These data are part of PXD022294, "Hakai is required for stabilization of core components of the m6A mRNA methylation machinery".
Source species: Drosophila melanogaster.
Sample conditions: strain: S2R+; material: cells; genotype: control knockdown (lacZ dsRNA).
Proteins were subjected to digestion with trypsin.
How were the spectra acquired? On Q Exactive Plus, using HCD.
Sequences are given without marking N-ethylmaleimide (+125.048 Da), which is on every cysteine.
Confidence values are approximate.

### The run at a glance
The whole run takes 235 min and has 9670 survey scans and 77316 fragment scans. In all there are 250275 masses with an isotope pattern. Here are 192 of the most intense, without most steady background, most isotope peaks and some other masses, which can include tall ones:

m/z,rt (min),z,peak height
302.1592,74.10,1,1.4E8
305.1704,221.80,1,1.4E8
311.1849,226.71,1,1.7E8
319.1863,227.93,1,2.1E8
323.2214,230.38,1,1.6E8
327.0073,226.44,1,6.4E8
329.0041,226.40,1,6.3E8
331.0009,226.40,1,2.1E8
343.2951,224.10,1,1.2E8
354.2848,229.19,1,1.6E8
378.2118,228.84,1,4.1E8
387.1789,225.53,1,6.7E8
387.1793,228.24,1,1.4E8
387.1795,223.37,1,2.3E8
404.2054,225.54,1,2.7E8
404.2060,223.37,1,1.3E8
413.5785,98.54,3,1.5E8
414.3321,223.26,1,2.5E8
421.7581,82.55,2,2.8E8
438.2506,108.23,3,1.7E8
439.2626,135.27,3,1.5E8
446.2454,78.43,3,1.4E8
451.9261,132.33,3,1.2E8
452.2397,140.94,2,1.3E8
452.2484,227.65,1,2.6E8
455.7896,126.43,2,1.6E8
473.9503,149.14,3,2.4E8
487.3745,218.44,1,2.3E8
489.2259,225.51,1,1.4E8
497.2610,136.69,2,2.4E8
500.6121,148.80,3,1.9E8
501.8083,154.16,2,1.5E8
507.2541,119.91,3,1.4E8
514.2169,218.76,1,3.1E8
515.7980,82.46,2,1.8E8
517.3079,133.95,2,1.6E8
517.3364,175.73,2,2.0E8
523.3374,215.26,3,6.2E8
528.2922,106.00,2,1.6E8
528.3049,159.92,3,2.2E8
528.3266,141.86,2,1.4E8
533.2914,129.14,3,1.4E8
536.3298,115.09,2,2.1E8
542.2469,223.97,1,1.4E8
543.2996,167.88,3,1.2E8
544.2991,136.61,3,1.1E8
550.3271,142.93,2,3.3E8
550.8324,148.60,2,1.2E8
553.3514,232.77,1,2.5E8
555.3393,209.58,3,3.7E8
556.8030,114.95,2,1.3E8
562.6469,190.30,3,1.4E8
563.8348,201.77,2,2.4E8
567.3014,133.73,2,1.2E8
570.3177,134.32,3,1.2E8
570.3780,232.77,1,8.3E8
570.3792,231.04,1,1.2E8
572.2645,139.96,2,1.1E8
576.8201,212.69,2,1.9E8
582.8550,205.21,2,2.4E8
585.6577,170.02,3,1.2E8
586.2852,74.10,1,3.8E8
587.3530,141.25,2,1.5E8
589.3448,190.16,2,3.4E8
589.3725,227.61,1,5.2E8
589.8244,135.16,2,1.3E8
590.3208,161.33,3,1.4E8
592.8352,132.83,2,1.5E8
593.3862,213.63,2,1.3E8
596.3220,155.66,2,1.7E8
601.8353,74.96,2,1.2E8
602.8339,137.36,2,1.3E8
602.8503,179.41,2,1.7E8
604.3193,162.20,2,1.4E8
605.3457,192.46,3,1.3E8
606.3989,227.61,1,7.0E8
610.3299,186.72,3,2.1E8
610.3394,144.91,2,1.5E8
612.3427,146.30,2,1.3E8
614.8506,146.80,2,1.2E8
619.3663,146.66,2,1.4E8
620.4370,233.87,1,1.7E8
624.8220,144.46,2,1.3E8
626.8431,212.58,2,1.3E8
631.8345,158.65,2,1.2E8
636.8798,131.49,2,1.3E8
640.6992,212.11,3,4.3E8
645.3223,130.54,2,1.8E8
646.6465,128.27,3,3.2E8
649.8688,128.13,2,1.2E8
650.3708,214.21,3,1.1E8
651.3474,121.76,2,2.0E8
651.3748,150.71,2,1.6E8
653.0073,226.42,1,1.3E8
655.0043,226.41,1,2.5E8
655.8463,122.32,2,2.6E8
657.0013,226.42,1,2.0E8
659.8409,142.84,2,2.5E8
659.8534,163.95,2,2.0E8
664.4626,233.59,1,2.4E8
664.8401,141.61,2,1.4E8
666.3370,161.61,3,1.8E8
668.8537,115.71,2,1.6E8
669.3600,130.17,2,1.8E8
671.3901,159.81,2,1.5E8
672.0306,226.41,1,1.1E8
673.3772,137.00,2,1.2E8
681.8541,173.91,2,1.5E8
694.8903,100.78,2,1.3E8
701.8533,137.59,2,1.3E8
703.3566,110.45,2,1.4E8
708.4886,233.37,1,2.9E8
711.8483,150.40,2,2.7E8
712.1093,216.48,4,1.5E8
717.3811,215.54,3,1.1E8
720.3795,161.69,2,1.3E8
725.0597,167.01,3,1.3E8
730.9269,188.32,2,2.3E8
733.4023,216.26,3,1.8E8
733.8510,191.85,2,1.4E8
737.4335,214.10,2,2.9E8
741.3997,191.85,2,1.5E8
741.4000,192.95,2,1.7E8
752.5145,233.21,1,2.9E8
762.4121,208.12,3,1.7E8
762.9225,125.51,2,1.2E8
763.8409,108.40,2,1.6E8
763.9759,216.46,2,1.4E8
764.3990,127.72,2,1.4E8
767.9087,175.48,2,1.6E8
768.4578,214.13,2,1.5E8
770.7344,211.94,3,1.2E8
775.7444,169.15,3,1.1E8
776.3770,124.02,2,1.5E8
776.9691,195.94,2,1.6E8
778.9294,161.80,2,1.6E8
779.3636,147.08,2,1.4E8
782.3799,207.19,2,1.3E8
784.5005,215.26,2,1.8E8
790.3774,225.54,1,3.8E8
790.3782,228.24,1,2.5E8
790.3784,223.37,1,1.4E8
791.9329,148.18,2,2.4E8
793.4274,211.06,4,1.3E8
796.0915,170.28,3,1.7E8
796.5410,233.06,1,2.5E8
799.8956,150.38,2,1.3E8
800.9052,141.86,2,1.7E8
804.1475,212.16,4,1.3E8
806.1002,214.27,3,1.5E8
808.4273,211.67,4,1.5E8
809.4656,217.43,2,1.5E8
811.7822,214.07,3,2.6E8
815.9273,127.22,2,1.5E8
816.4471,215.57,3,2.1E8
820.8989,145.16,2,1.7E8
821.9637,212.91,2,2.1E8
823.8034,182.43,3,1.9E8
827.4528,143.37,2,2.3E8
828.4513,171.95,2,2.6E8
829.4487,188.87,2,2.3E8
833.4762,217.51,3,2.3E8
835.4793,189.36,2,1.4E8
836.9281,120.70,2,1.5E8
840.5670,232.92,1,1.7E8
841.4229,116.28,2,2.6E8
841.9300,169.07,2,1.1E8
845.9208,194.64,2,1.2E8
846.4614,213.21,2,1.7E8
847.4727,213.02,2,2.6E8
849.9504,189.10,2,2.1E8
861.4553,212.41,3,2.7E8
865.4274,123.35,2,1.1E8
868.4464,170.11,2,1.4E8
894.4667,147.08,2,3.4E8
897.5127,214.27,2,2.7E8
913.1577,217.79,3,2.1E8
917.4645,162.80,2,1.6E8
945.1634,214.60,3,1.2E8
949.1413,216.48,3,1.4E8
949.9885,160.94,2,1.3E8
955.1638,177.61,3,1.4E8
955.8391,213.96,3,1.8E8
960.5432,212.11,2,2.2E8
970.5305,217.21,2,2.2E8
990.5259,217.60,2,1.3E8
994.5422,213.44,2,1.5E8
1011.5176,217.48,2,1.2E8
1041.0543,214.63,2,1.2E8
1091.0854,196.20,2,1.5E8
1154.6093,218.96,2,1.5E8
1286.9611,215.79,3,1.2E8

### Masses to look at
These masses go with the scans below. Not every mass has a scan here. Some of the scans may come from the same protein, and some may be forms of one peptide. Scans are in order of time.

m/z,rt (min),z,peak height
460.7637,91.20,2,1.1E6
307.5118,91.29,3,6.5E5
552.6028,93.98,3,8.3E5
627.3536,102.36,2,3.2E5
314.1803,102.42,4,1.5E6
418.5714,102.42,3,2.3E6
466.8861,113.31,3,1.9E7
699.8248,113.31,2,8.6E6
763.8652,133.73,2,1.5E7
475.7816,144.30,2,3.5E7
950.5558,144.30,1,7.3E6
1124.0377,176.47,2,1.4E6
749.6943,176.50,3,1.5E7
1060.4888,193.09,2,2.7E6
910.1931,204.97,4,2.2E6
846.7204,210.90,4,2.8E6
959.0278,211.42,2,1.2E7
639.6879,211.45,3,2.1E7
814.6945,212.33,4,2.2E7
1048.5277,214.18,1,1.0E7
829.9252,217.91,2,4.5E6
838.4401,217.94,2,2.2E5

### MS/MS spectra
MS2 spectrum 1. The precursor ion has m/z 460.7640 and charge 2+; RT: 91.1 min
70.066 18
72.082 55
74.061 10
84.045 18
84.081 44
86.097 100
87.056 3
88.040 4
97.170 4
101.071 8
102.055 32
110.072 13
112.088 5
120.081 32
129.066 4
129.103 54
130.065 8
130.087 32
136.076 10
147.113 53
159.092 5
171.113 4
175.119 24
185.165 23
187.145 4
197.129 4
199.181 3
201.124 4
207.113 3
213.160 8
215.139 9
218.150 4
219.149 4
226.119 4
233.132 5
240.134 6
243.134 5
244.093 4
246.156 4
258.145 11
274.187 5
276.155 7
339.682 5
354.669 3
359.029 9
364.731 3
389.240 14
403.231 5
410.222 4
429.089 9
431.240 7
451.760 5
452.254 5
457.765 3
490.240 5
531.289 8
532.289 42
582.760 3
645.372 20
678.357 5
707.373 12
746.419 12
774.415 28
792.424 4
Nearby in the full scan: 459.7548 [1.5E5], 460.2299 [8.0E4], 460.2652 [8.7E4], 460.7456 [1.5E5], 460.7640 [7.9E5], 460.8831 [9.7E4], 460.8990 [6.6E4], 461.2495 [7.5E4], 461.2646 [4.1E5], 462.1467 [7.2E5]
First choice: RLFDLEK
ID confidence: fairly high
Next best: none in contention
Fragment ions:
imm. L/I 86.097
y1-H2O 129.103
y1 147.113
imm. K-NH3 84.081
b4 532.289
imm. F 120.081
imm. E 102.055
y1-NH3 130.087
b6 774.415
b5 645.372
imm. E-H2O 84.045
y3 389.240
a6 746.419
y2-H2O 258.145
int(LE-CO) 215.139
y2 276.155
imm. R-NH3 112.088
p-H2O++ 451.760
p-NH3++ 452.254
int(LE) 243.134
imm. D 88.040

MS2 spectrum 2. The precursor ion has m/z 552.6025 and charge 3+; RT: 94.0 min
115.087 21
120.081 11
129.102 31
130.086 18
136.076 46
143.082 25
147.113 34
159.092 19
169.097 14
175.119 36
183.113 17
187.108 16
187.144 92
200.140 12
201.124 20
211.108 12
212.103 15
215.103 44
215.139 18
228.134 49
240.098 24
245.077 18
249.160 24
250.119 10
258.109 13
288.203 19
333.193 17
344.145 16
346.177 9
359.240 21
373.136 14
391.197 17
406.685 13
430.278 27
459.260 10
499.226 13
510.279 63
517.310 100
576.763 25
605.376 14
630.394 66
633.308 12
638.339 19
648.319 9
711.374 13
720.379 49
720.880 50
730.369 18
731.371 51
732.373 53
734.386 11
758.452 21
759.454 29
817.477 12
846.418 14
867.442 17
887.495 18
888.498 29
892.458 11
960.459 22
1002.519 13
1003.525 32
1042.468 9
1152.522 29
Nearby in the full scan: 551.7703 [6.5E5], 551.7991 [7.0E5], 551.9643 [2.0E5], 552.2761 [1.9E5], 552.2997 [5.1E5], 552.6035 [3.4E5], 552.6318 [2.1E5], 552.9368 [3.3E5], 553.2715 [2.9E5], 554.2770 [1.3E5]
First choice: LNYIGCTQQPHTR
ID confidence: high
Next best: none in contention
Fragment ions:
y4 510.279
b2 228.134
imm. Y 136.076
y1 175.119
y9 1152.522
y9++ 576.763
y5 638.339
b3 391.197
y7 867.442
y10++ 633.308
b2-NH3 211.108
a2 200.140

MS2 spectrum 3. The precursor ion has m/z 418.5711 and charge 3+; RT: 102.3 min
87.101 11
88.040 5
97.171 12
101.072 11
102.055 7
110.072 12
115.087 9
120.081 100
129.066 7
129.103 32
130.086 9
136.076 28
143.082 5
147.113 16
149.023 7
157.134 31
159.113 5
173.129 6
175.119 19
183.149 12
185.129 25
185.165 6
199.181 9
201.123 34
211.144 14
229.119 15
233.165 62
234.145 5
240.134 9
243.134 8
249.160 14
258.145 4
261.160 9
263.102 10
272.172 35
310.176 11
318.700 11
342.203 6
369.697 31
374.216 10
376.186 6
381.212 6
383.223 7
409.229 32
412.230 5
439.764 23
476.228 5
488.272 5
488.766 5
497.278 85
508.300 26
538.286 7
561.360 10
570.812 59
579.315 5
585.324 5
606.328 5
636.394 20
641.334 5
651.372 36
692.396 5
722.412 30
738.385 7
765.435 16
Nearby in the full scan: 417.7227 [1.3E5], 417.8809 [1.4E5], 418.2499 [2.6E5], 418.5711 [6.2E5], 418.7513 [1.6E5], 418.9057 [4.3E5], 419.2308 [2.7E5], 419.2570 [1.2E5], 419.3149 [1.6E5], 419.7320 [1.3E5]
First choice: LFDLEKVHPR
ID confidence: high
Next best: none in contention
Fragment ions:
imm. F 120.081
y8++ 497.278
a2 233.165
y9++ 570.812
y2 272.172
int(DL-CO) 201.123
y3 409.229
y4 508.300
y7++ 439.764
y5 636.394
y1 175.119
y6 765.435
int(DL) 229.119
imm. H 110.072
y5++ 318.700
y6-H2O++ 374.216
int(FD) 263.102
b2 261.160
int(EK-H2O) 240.134
int(LE) 243.134
y6++ 383.223
imm. E 102.055
b3 376.186
y8-NH3++ 488.766
imm. D 88.040
y8-H2O++ 488.272
int(EK) 258.145

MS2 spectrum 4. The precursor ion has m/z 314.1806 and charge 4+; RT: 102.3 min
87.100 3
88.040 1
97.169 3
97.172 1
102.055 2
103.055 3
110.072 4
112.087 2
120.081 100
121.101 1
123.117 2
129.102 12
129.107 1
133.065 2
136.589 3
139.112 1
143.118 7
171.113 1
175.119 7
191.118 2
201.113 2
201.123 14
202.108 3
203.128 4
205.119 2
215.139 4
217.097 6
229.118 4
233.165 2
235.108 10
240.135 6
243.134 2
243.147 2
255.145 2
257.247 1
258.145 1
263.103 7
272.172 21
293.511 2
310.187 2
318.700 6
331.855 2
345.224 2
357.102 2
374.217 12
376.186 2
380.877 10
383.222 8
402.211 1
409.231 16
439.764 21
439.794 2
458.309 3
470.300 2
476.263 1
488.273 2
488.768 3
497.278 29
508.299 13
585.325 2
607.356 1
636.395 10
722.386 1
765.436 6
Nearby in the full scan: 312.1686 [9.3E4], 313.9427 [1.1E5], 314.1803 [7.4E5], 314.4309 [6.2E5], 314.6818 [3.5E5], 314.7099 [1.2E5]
Same neutral mass as scan 3, at another charge and at about the same time. The peaks in common include that scan's y3, y4, y5, y5++, y6, y6++, y7++ and y8++.
First choice: LFDLEKVHPR
ID confidence: high
Next best: none in contention
Fragment ions:
imm. F 120.081
y8++ 497.278
y7++ 439.764
y2 272.172
y3 409.231
int(DL-CO) 201.123
y4 508.299
y6-H2O++ 374.217
int(FD-CO) 235.108
y5 636.395
y9+++ 380.877
y6++ 383.222
int(FD) 263.103
y1 175.119
y6 765.436
y5++ 318.700
int(EK-H2O) 240.135
int(LE-CO) 215.139
int(DL) 229.118
imm. H 110.072
y8-NH3++ 488.768
y2++ 136.589
imm. E 102.055
y8-H2O++ 488.273
a2 233.165
y3++ 205.119
b3 376.186
int(LE) 243.134
y2-NH3 255.145
b2-H2O 243.147
imm. R-NH3 112.087
y8+++ 331.855
y5-NH3++ 310.187
int(LEKV) 470.300
y7+++ 293.511
imm. D 88.040
int(EK) 258.145

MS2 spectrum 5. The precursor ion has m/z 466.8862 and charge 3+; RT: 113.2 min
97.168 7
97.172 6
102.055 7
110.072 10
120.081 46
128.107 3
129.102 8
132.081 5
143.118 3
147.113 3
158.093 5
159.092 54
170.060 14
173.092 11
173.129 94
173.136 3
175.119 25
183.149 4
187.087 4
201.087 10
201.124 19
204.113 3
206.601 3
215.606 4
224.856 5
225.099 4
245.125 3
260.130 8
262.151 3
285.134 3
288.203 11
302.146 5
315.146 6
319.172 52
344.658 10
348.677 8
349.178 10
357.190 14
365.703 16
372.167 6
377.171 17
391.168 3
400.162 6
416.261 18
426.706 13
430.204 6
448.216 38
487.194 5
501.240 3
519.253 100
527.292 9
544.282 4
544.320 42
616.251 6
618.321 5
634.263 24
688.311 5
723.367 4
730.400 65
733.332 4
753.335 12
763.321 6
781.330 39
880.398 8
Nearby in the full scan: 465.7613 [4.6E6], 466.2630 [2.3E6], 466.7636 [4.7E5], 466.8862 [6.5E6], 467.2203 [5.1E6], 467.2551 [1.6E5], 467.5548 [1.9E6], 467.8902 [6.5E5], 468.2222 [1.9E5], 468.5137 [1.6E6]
First choice: FSHFDFVAEGSR
ID confidence: high
Next best: none in contention
Fragment ions:
y5 519.253
y3 319.172
imm. F 120.081
b6 781.330
y4 448.216
y1 175.119
b5 634.263
a6 753.335
int(AE-CO) 173.092
imm. H 110.072
int(AE) 201.087
b7 880.398
y5++ 260.130
imm. E 102.055
b3 372.167
y4-H2O 430.204
b6-H2O 763.321
int(HFD) 400.162
b5-H2O 616.251
int(SHFD) 487.194
y1-NH3 158.093
y6 618.321
y3-NH3 302.146
y4-H2O++ 215.606
int(SH) 225.099
y2 262.151
int(HF) 285.134
y5-H2O 501.240
y2-NH3 245.125
b6++ 391.168

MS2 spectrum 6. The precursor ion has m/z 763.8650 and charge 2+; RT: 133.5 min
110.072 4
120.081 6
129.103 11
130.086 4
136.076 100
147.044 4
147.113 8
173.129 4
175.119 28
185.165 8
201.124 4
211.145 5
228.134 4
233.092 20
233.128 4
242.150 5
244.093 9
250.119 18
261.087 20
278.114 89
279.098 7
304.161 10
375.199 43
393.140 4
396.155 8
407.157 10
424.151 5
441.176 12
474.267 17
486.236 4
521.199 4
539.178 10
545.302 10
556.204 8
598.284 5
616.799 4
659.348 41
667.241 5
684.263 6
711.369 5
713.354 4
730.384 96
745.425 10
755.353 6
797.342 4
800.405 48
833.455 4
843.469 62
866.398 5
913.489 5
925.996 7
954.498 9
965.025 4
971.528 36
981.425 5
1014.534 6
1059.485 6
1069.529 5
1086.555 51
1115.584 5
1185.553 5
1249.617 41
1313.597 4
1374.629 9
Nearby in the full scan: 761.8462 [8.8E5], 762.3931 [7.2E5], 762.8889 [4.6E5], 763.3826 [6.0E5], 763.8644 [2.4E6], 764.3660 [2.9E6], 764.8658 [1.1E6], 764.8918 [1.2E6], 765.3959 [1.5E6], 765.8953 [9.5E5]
First choice: YNYDQLANAVAER
ID confidence: high
Next best: none in contention
Fragment ions:
imm. Y 136.076
y7 730.384
b2 278.114
y8 843.469
y10 1086.555
y3 375.199
y11 1249.617
y6 659.348
y9 971.528
y1 175.119
b2-NH3 261.087
a2 250.119
y4 474.267
b3 441.176
y2 304.161
b4-NH3 539.178
y5 545.302
int(YDQ) 407.157
y9-NH3 954.498
int(DQ) 244.093
b4 556.204
int(YD) 279.098
p-NH3++ 755.353
b5 684.263
b3-NH3 424.151
b5-NH3 667.241
y10-NH3 1069.529
int(QL) 242.150
y7-NH3 713.354
b6 797.342
y11-NH3++ 616.799
int(NYDQ) 521.199
int(NYD) 393.140

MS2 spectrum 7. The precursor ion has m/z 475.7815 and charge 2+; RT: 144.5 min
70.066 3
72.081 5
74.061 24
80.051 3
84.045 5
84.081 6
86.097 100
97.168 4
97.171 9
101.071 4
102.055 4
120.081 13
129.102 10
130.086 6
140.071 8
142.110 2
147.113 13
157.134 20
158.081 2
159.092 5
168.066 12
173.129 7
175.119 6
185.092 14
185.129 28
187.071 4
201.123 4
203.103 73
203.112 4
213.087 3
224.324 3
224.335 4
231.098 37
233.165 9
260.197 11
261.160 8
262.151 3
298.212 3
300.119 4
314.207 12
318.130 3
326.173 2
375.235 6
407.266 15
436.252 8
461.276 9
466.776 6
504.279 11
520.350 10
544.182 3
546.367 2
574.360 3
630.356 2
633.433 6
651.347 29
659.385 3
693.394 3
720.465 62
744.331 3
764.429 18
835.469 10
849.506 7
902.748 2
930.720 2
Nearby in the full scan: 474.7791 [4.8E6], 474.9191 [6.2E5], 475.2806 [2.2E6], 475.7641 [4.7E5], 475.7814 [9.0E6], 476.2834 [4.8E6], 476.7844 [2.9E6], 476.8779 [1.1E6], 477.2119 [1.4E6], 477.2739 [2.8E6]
First choice: TESLLFLK
ID confidence: high
Next best: none in contention
Fragment ions:
imm. L/I 86.097
a2 203.103
y6 720.465
b2 231.098
a1 74.061
y3 407.266
y1 147.113
imm. F 120.081
int(SLL) 314.207
y2 260.197
y4 520.350
y1-H2O 129.102
int(LF-CO) 233.165
int(SLLF) 461.276
int(LF) 261.160
int(SL-CO) 173.129
y7 849.506
y5 633.433
y1-NH3 130.086
imm. K-NH3 84.081
p-H2O++ 466.776
imm. E-H2O 84.045
b3-H2O 300.119
int(SL) 201.123
imm. E 102.055
b3 318.130
b2-H2O 213.087

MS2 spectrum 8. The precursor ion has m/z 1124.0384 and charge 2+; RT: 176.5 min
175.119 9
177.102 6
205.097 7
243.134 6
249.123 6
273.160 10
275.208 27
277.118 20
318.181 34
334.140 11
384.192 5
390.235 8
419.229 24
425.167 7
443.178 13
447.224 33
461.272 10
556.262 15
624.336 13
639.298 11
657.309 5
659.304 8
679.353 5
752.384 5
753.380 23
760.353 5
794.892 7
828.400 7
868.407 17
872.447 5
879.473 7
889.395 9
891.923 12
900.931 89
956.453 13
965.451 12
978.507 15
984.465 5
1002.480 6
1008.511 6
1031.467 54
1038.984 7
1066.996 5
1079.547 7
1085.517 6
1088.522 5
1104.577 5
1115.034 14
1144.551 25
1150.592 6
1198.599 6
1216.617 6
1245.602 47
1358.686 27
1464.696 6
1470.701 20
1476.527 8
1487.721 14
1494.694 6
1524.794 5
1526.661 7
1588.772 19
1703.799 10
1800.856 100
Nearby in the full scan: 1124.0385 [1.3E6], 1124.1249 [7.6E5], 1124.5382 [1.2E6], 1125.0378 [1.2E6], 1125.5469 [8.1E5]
First choice: LGFEPDTELTIYDEYADKK
ID confidence: high
Next best: none in contention
Fragment ions:
y15 1800.856
y15++ 900.931
y8 1031.467
y10 1245.602
b3 318.181
b4 447.224
y2 275.208
y11 1358.686
y9 1144.551
a4 419.229
y6 753.380
y12-NH3 1470.701
int(FE) 277.118
y13 1588.772
y7 868.407
int(PDTEL) 556.262
y12 1487.721
p-H2O++ 1115.034
y5 624.336
y16-H2O++ 956.453
int(EPDT) 443.178
y15-H2O++ 891.923
y16++ 965.451
int(GFE) 334.140
y14 1703.799
y4 461.272
b8 889.395
b6 659.304
y3 390.235
int(GF) 205.097
y13++ 794.892
y17++ 1038.984
b11-H2O 1198.599
b10-H2O 1085.517
b9 1002.480
int(FE-CO) 249.123
int(GF-CO) 177.102
b11 1216.617
b13 1494.694
int(EL) 243.134
b7 760.353
int(PDTELT) 657.309
b9-H2O 984.465

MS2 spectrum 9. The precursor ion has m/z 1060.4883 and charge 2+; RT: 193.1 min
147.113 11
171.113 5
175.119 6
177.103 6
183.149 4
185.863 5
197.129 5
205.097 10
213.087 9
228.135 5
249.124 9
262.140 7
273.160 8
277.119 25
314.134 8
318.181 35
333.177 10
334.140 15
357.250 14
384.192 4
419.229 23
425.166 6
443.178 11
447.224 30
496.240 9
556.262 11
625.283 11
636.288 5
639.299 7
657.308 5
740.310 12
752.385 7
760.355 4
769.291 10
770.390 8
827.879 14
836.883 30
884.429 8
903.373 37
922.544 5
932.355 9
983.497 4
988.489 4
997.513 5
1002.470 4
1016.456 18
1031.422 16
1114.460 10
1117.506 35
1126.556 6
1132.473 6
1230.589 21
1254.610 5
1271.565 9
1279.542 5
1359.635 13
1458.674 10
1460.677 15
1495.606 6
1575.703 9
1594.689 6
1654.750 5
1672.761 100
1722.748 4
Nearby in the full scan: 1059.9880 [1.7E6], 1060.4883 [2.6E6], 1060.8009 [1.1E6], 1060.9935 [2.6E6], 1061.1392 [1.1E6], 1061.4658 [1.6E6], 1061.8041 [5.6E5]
First choice: LGFEPDTELTIYDEYADK with an M+1 precursor
ID confidence: high
Next best: none in contention
Fragment ions:
y14 1672.761
y7 903.373
b3 318.181
y9 1117.506
y14++ 836.883
b4 447.224
int(FE) 277.119
a4 419.229
y10 1230.589
y8 1016.456
y12 1460.677
int(GFE) 334.140
y14-H2O++ 827.879
y11 1359.635
y6 740.310
y1 147.113
y5 625.283
int(PDTEL) 556.262
int(EPDT) 443.178
y3 333.177
int(GF) 205.097
int(PD) 213.087
y4 496.240
int(FE-CO) 249.124
y13 1575.703
int(PDT) 314.134
y2 262.140
int(GF-CO) 177.103
y14-H2O 1654.750
int(PDTELT) 657.308
b2 171.113
b9 1002.470
b7 760.355

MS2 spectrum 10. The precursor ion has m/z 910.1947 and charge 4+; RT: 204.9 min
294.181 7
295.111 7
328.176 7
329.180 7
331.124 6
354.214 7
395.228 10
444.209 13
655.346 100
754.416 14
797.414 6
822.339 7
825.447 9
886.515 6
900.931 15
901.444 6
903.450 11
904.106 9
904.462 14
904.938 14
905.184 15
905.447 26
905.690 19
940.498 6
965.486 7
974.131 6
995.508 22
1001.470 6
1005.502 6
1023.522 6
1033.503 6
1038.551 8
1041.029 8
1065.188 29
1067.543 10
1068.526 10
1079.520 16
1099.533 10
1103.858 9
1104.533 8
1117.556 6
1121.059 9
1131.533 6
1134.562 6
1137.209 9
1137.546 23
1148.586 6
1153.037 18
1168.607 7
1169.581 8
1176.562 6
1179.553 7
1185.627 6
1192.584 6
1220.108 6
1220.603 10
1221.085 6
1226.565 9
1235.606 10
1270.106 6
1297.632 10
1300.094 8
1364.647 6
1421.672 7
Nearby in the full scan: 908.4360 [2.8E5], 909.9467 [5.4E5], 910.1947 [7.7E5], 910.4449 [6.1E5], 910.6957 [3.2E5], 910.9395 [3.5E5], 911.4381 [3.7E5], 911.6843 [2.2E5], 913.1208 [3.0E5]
First choice: LNTDPQKLQFFM[Oxidation]CINNYKETAGNAVPYTFK with an M+1 precursor
ID confidence: high
Next best: none in contention
Fragment ions:
y5 655.346
y26+++ 1065.188
p-H2O++++ 905.447
y28+++ isotope 1137.546
p-NH3++++ 905.690
y19++ 1153.037
y18++ 1079.520
y6 754.416
b4 444.209
y3 395.228
y12 1297.632
y10 1067.543
y28+++ 1137.209
y20++ 1226.565
y7 825.447
b9 1038.551
y21++ 1300.094
b3 329.180
int(PQK) 354.214
y2 294.181
y17++ 965.486
y11 1168.607
int(FM[Oxidation]) 295.111
y5++ 328.176
b10 1185.627
int(NTD) 331.124
b7 797.414

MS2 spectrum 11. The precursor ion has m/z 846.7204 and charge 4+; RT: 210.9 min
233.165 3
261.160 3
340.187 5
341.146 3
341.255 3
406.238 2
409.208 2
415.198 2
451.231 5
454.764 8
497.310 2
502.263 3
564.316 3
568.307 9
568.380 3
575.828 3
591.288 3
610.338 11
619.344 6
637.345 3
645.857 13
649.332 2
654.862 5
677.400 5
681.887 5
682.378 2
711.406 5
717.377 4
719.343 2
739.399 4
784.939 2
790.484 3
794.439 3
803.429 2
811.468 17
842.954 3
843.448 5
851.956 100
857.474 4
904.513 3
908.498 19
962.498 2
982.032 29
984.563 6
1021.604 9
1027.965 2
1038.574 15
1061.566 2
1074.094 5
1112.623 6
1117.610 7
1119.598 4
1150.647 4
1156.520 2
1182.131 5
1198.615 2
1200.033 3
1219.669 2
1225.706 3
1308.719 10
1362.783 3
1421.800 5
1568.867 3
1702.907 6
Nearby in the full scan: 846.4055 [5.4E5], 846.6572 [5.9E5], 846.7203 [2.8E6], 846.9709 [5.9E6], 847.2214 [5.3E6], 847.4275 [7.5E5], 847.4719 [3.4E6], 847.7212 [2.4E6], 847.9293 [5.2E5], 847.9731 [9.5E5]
First choice: KLVNLNEPIESALFIPQDHLQGHILIFER
ID confidence: high
Next best: none in contention
Fragment ions:
y14++ 851.956
y16++ 982.032
y15++ 908.498
b7 811.468
y17++ 1038.574
b12-H2O++ 645.857
b11-H2O++ 610.338
b12 1308.719
y14+++ 568.307
b9 1021.604
b8++ 454.764
y19++ 1117.610
y14 1702.907
y9 1112.623
b11++ 619.344
y8 984.563
b12++ 654.862
y20++ 1182.131
y5 677.400
int(EPI) 340.187
b13 1421.800
y11++ 681.887
y3 451.231
y14-NH3++ 843.448
b13++ 711.406
y18++ 1074.094
b10 1150.647
y12++ 739.399
int(NEP) 341.146
y4 564.316
int(LF) 261.160
int(PQDHL) 591.288
b10++ 575.828
y10 1225.706
y14-H2O++ 842.954
b5 568.380
b14 1568.867
int(LF-CO) 233.165
y6 790.484
b7-NH3 794.439
b3 341.255
b11-H2O 1219.669
b14++ 784.939
b7++ 406.238
y13++ 803.429

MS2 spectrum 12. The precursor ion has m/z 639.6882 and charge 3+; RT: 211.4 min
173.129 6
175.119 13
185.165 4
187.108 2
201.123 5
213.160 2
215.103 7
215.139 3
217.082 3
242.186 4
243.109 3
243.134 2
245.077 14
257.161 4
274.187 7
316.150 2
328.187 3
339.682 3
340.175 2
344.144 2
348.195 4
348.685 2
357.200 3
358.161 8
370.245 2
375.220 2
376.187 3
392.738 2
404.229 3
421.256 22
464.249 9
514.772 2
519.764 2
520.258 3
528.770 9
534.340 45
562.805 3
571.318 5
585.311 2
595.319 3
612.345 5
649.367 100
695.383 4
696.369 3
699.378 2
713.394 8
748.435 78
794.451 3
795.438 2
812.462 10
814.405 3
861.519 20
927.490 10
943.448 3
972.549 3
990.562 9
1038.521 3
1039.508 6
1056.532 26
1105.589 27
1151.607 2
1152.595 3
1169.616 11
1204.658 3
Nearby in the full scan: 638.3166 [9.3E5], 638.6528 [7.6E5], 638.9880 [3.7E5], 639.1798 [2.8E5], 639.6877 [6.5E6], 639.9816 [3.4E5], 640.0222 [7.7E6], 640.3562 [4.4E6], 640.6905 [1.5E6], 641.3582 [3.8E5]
First choice: IKQNQTVDELVDLFVR
ID confidence: high
Next best: none in contention
Fragment ions:
y5 649.367
y6 748.435
y4 534.340
y9 1105.589
b9 1056.532
y3 421.256
y7 861.519
int(DE) 245.077
y1 175.119
b10 1169.616
b8 927.490
b7 812.462
y8 990.562
b9++ 528.770
b8++ 464.249
int(DEL) 358.161
b6 713.394
y2 274.187
int(VD) 215.103
int(TV-CO) 173.129
b9-NH3 1039.508
int(TV) 201.123
b5 612.345
b2 242.186
int(LV-CO) 185.165
b6-H2O 695.383
y2-NH3 257.161
b6-H2O++ 348.195
b9-NH3++ 520.258
int(LVD) 328.187
b9-H2O 1038.521
y3-NH3 404.229
y10 1204.658
int(DE-CO) 217.082
b6-NH3 696.369
int(QN) 243.109
int(EL-CO) 215.139
int(DLF) 376.187
b10-NH3 1152.595
b7-H2O 794.451
b6++ 357.200
y8-H2O 972.549
b5-NH3 595.319
int(TVD) 316.150
b3 370.245
b6-NH3++ 348.685
int(LV) 213.160
b10++ 585.311
int(VDE) 344.144
b9-H2O++ 519.764
int(VD-CO) 187.108
int(EL) 243.134
b10-H2O 1151.607
b7-NH3 795.438

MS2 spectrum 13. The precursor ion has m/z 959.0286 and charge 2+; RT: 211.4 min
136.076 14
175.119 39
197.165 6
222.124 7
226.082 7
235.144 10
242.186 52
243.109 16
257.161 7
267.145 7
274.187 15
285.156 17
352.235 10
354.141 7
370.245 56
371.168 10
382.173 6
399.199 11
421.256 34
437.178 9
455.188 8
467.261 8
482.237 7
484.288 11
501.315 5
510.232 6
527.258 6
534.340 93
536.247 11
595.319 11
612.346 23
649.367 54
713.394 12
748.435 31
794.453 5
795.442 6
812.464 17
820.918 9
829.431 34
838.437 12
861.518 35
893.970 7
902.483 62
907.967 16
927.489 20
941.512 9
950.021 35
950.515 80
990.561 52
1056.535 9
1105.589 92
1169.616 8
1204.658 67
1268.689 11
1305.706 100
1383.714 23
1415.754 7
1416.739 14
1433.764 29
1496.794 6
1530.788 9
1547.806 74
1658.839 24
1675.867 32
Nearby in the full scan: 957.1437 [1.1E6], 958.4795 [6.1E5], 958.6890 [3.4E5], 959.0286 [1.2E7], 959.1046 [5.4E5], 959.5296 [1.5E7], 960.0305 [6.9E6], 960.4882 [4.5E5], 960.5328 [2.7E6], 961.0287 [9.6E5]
The same neutral mass as scan 12, at another charge and at about the same time. Shared peaks include that scan's y3, y4, y5, y6, y7, y8, y9 and y10.
First choice: IKQNQTVDELVDLFVR
ID confidence: high
Next best: none in contention
Fragment ions:
y11 1305.706
y4 534.340
y9 1105.589
p-NH3++ 950.515
y13 1547.806
y10 1204.658
y15++ 902.483
b3 370.245
y5 649.367
b2 242.186
y8 990.561
y1 175.119
p-H2O++ 950.021
y7 861.518
y14-H2O++ 829.431
y3 421.256
y14 1675.867
y6 748.435
y12 1433.764
y14-NH3 1658.839
b5 612.346
b12 1383.714
b8 927.489
b7 812.464
int(QN) 243.109
y2 274.187
y12-NH3 1416.739
b6 713.394
y14++ 838.437
b4 484.288
b5-NH3 595.319
b11 1268.689
int(QNQ) 371.168
b3-H2O 352.235
b9 1056.535
y13-NH3 1530.788
b4-NH3 467.261
b10 1169.616
y15-NH3++ 893.970
y12-H2O 1415.754
y2-NH3 257.161
b7-NH3 795.442
b13 1496.794
b7-H2O 794.453

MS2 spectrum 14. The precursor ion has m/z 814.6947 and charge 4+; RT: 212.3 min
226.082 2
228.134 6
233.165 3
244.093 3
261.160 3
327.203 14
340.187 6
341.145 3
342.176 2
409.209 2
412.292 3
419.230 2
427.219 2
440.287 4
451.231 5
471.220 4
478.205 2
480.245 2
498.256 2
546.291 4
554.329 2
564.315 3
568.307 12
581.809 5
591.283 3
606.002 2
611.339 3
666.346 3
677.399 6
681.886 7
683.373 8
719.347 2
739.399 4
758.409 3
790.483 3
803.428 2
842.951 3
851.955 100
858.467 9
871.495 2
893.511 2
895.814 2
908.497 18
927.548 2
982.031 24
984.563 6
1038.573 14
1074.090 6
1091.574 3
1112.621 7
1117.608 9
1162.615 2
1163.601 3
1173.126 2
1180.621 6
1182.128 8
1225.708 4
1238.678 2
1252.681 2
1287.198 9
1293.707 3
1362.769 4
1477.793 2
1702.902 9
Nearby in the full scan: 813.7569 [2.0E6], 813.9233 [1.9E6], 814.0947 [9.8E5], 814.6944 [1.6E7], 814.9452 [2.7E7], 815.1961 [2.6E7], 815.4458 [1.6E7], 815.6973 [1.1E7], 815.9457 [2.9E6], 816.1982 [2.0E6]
Against scan 11, this peptide measures about 128.10 Da lighter. The peaks in common include scan 11's y14++, y14+++, y15++, y16++, y17++, y18++, y19++ and y20++. Shifted by that mass: scan 11's b5 to 440.287 (b4 here), b7 to 683.373 (b6 here), b9 to 893.511 (b8 here), b12 to 1180.621 (b11 here), b13 to 1293.707 (b12 here).
First choice: LVNLNEPIESALFIPQDHLQGHILIFER
ID confidence: high
Next best: none in contention
Fragment ions:
y14++ 851.955
y16++ 982.031
y15++ 908.497
y17++ 1038.573
b3 327.203
y14+++ 568.307
y19++ 1117.608
y14 1702.902
y22++ 1287.198
y22+++ 858.467
y20++ 1182.128
b6 683.373
y9 1112.621
y11++ 681.886
y5 677.399
int(EPI) 340.187
b11 1180.621
y18++ 1074.090
y8 984.563
int(NL) 228.134
y3 451.231
y11 1362.769
int(NLNE) 471.220
y12++ 739.399
b4 440.287
y10 1225.708
int(NE) 244.093
int(NEP) 341.145
b6-NH3 666.346
y14-H2O++ 842.951
int(LF-CO) 233.165
b12 1293.707
y6 790.483
b11-NH3 1163.601
y4 564.315
int(PIESAL) 611.339
a4 412.292
int(LF) 261.160
b10-H2O 1091.574
b5 554.329
int(PIESA) 498.256
int(NLN) 342.176
int(PIES) 427.219
b8 893.511
b11-H2O 1162.615
y20-H2O++ 1173.126
int(PQDH) 478.205
y13++ 803.428
int(PQDHLQ) 719.347
int(SALF) 419.230
y15+++ 606.002
y7 927.548
y12 1477.793
y21++ 1238.678
int(NE-H2O) 226.082

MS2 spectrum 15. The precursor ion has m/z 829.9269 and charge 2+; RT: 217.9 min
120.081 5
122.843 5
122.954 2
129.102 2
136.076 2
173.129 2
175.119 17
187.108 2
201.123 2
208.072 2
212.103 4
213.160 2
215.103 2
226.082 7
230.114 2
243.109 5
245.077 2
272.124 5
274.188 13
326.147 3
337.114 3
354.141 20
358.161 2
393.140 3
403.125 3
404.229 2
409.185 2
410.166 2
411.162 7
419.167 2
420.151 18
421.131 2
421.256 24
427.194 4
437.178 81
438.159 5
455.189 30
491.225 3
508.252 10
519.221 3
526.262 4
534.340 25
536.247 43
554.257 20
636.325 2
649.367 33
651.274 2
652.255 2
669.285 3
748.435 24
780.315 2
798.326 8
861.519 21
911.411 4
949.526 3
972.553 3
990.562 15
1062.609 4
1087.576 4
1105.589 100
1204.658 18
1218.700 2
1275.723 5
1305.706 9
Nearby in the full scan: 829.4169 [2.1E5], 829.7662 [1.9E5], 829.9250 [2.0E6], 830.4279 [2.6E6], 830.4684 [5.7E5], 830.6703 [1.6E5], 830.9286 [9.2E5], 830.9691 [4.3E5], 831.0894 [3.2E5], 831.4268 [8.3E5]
Against scan 13, the neutral mass is about 258.20 Da lighter. Shared peaks include scan 13's y4, y5, y6, y7, y8, y9, y10 and y11. Shifted by that mass: scan 13's b4 to 226.082 (b2 here), b5 to 354.141 (b3 here), b6 to 455.189 (b4 here), b7 to 554.257 (b5 here), b8 to 669.285 (b6 here).
First choice: [Gln->pyro-Glu]-QNQTVDELVDLFVR
ID confidence: high
Next best: none in contention
Fragment ions:
y9 1105.589
b4-H2O 437.178
b5-H2O 536.247
y5 649.367
b4 455.189
y4 534.340
y6 748.435
y3 421.256
y7 861.519
b3 354.141
b5 554.257
y10 1204.658
y1 175.119
y8 990.562
y2 274.188
y11 1305.706
b7 798.326
b2 226.082
int(NQ) 243.109
b4-NH3 438.159
imm. F 120.081
a4 427.194
b8 911.411
y9-H2O 1087.576
a5 526.262
int(QT-H2O) 212.103
y8-H2O 972.553
a3 326.147
b6 669.285
b3-NH3 337.114
int(TV-CO) 173.129
b6-NH3 652.255
y3-NH3 404.229
b2-H2O 208.072
int(TV) 201.123
b6-H2O 651.274
int(DE) 245.077
int(QT) 230.114
int(LV) 213.160
int(DEL) 358.161
b7-H2O 780.315
Looks chimeric with: DVGIGGVISLLWFQR/2 at m/z 830.47, with b2 215.103, b3 272.124, y4 636.325, y7 949.526, y8 1062.609, y10 1218.700, y11 1275.723

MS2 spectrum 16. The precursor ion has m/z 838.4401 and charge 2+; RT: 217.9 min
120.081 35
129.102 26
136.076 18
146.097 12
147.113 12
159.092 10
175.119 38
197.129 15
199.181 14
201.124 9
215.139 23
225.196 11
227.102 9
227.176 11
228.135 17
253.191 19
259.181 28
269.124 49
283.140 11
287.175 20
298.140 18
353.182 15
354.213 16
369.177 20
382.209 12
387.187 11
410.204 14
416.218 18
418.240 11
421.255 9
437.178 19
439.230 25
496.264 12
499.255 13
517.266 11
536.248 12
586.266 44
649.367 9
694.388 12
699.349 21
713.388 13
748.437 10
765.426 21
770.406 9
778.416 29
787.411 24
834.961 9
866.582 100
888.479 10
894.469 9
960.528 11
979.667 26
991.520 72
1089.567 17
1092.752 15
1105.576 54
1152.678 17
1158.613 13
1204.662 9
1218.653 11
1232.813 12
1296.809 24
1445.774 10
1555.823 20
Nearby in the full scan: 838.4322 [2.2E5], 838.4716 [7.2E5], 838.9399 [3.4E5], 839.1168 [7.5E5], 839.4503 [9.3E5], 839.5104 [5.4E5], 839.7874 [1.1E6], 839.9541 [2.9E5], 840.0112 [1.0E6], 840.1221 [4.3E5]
Relative to scan 15, this peptide measures about 17.03 Da heavier. Shared peaks include that scan's y1, y3, y5, y6 and y10.
First choice: QNQTVDELVDLFVR
ID confidence: fairly high
Next best: none in contention
Fragment ions:
y1 175.119
imm. F 120.081
y6 748.437
y5 649.367
y10 1204.662
y3 421.255

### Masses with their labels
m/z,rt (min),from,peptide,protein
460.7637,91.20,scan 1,RLFDLEK,Usp7
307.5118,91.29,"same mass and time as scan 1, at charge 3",RLFDLEK,Usp7
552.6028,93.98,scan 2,LNYIGCTQQPHTR,Usp7
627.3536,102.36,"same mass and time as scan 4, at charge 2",LFDLEKVHPR,Usp7
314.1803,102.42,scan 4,LFDLEKVHPR,Usp7
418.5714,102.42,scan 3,LFDLEKVHPR,Usp7
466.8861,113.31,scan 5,FSHFDFVAEGSR,Usp7
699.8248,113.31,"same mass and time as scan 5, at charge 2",FSHFDFVAEGSR,Usp7
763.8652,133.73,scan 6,YNYDQLANAVAER,Usp7
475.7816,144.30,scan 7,TESLLFLK,Usp7
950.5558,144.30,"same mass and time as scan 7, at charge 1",TESLLFLK,Usp7
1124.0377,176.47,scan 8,LGFEPDTELTIYDEYADKK,Usp7
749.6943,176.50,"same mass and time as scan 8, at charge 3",LGFEPDTELTIYDEYADKK,Usp7
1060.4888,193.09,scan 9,LGFEPDTELTIYDEYADK with an M+1 precursor,Usp7
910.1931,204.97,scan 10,LNTDPQKLQFFM[Oxidation]CINNYKETAGNAVPYTFK with an M+1 precursor,Usp7
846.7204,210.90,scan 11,KLVNLNEPIESALFIPQDHLQGHILIFER,Usp7
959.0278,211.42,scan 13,IKQNQTVDELVDLFVR,Usp7
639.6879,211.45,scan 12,IKQNQTVDELVDLFVR,Usp7
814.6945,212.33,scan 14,LVNLNEPIESALFIPQDHLQGHILIFER,Usp7
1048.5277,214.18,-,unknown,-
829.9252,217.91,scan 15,[Gln->pyro-Glu]-QNQTVDELVDLFVR,Usp7
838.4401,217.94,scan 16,QNQTVDELVDLFVR,Usp7

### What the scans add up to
- Scans 1, 2, 3, 4, 5, 6, 7, 8, 9, 10, 11, 12, 13, 14, 15 and 16: 13 peptides of Ubiquitin carboxyl-terminal hydrolase 7 (Usp7, Q9VYQ8). These scans cover residues 609-619, 623-638, 660-671, 705-712, 721-733, 746-792 and 838-880 of its 1129 residues.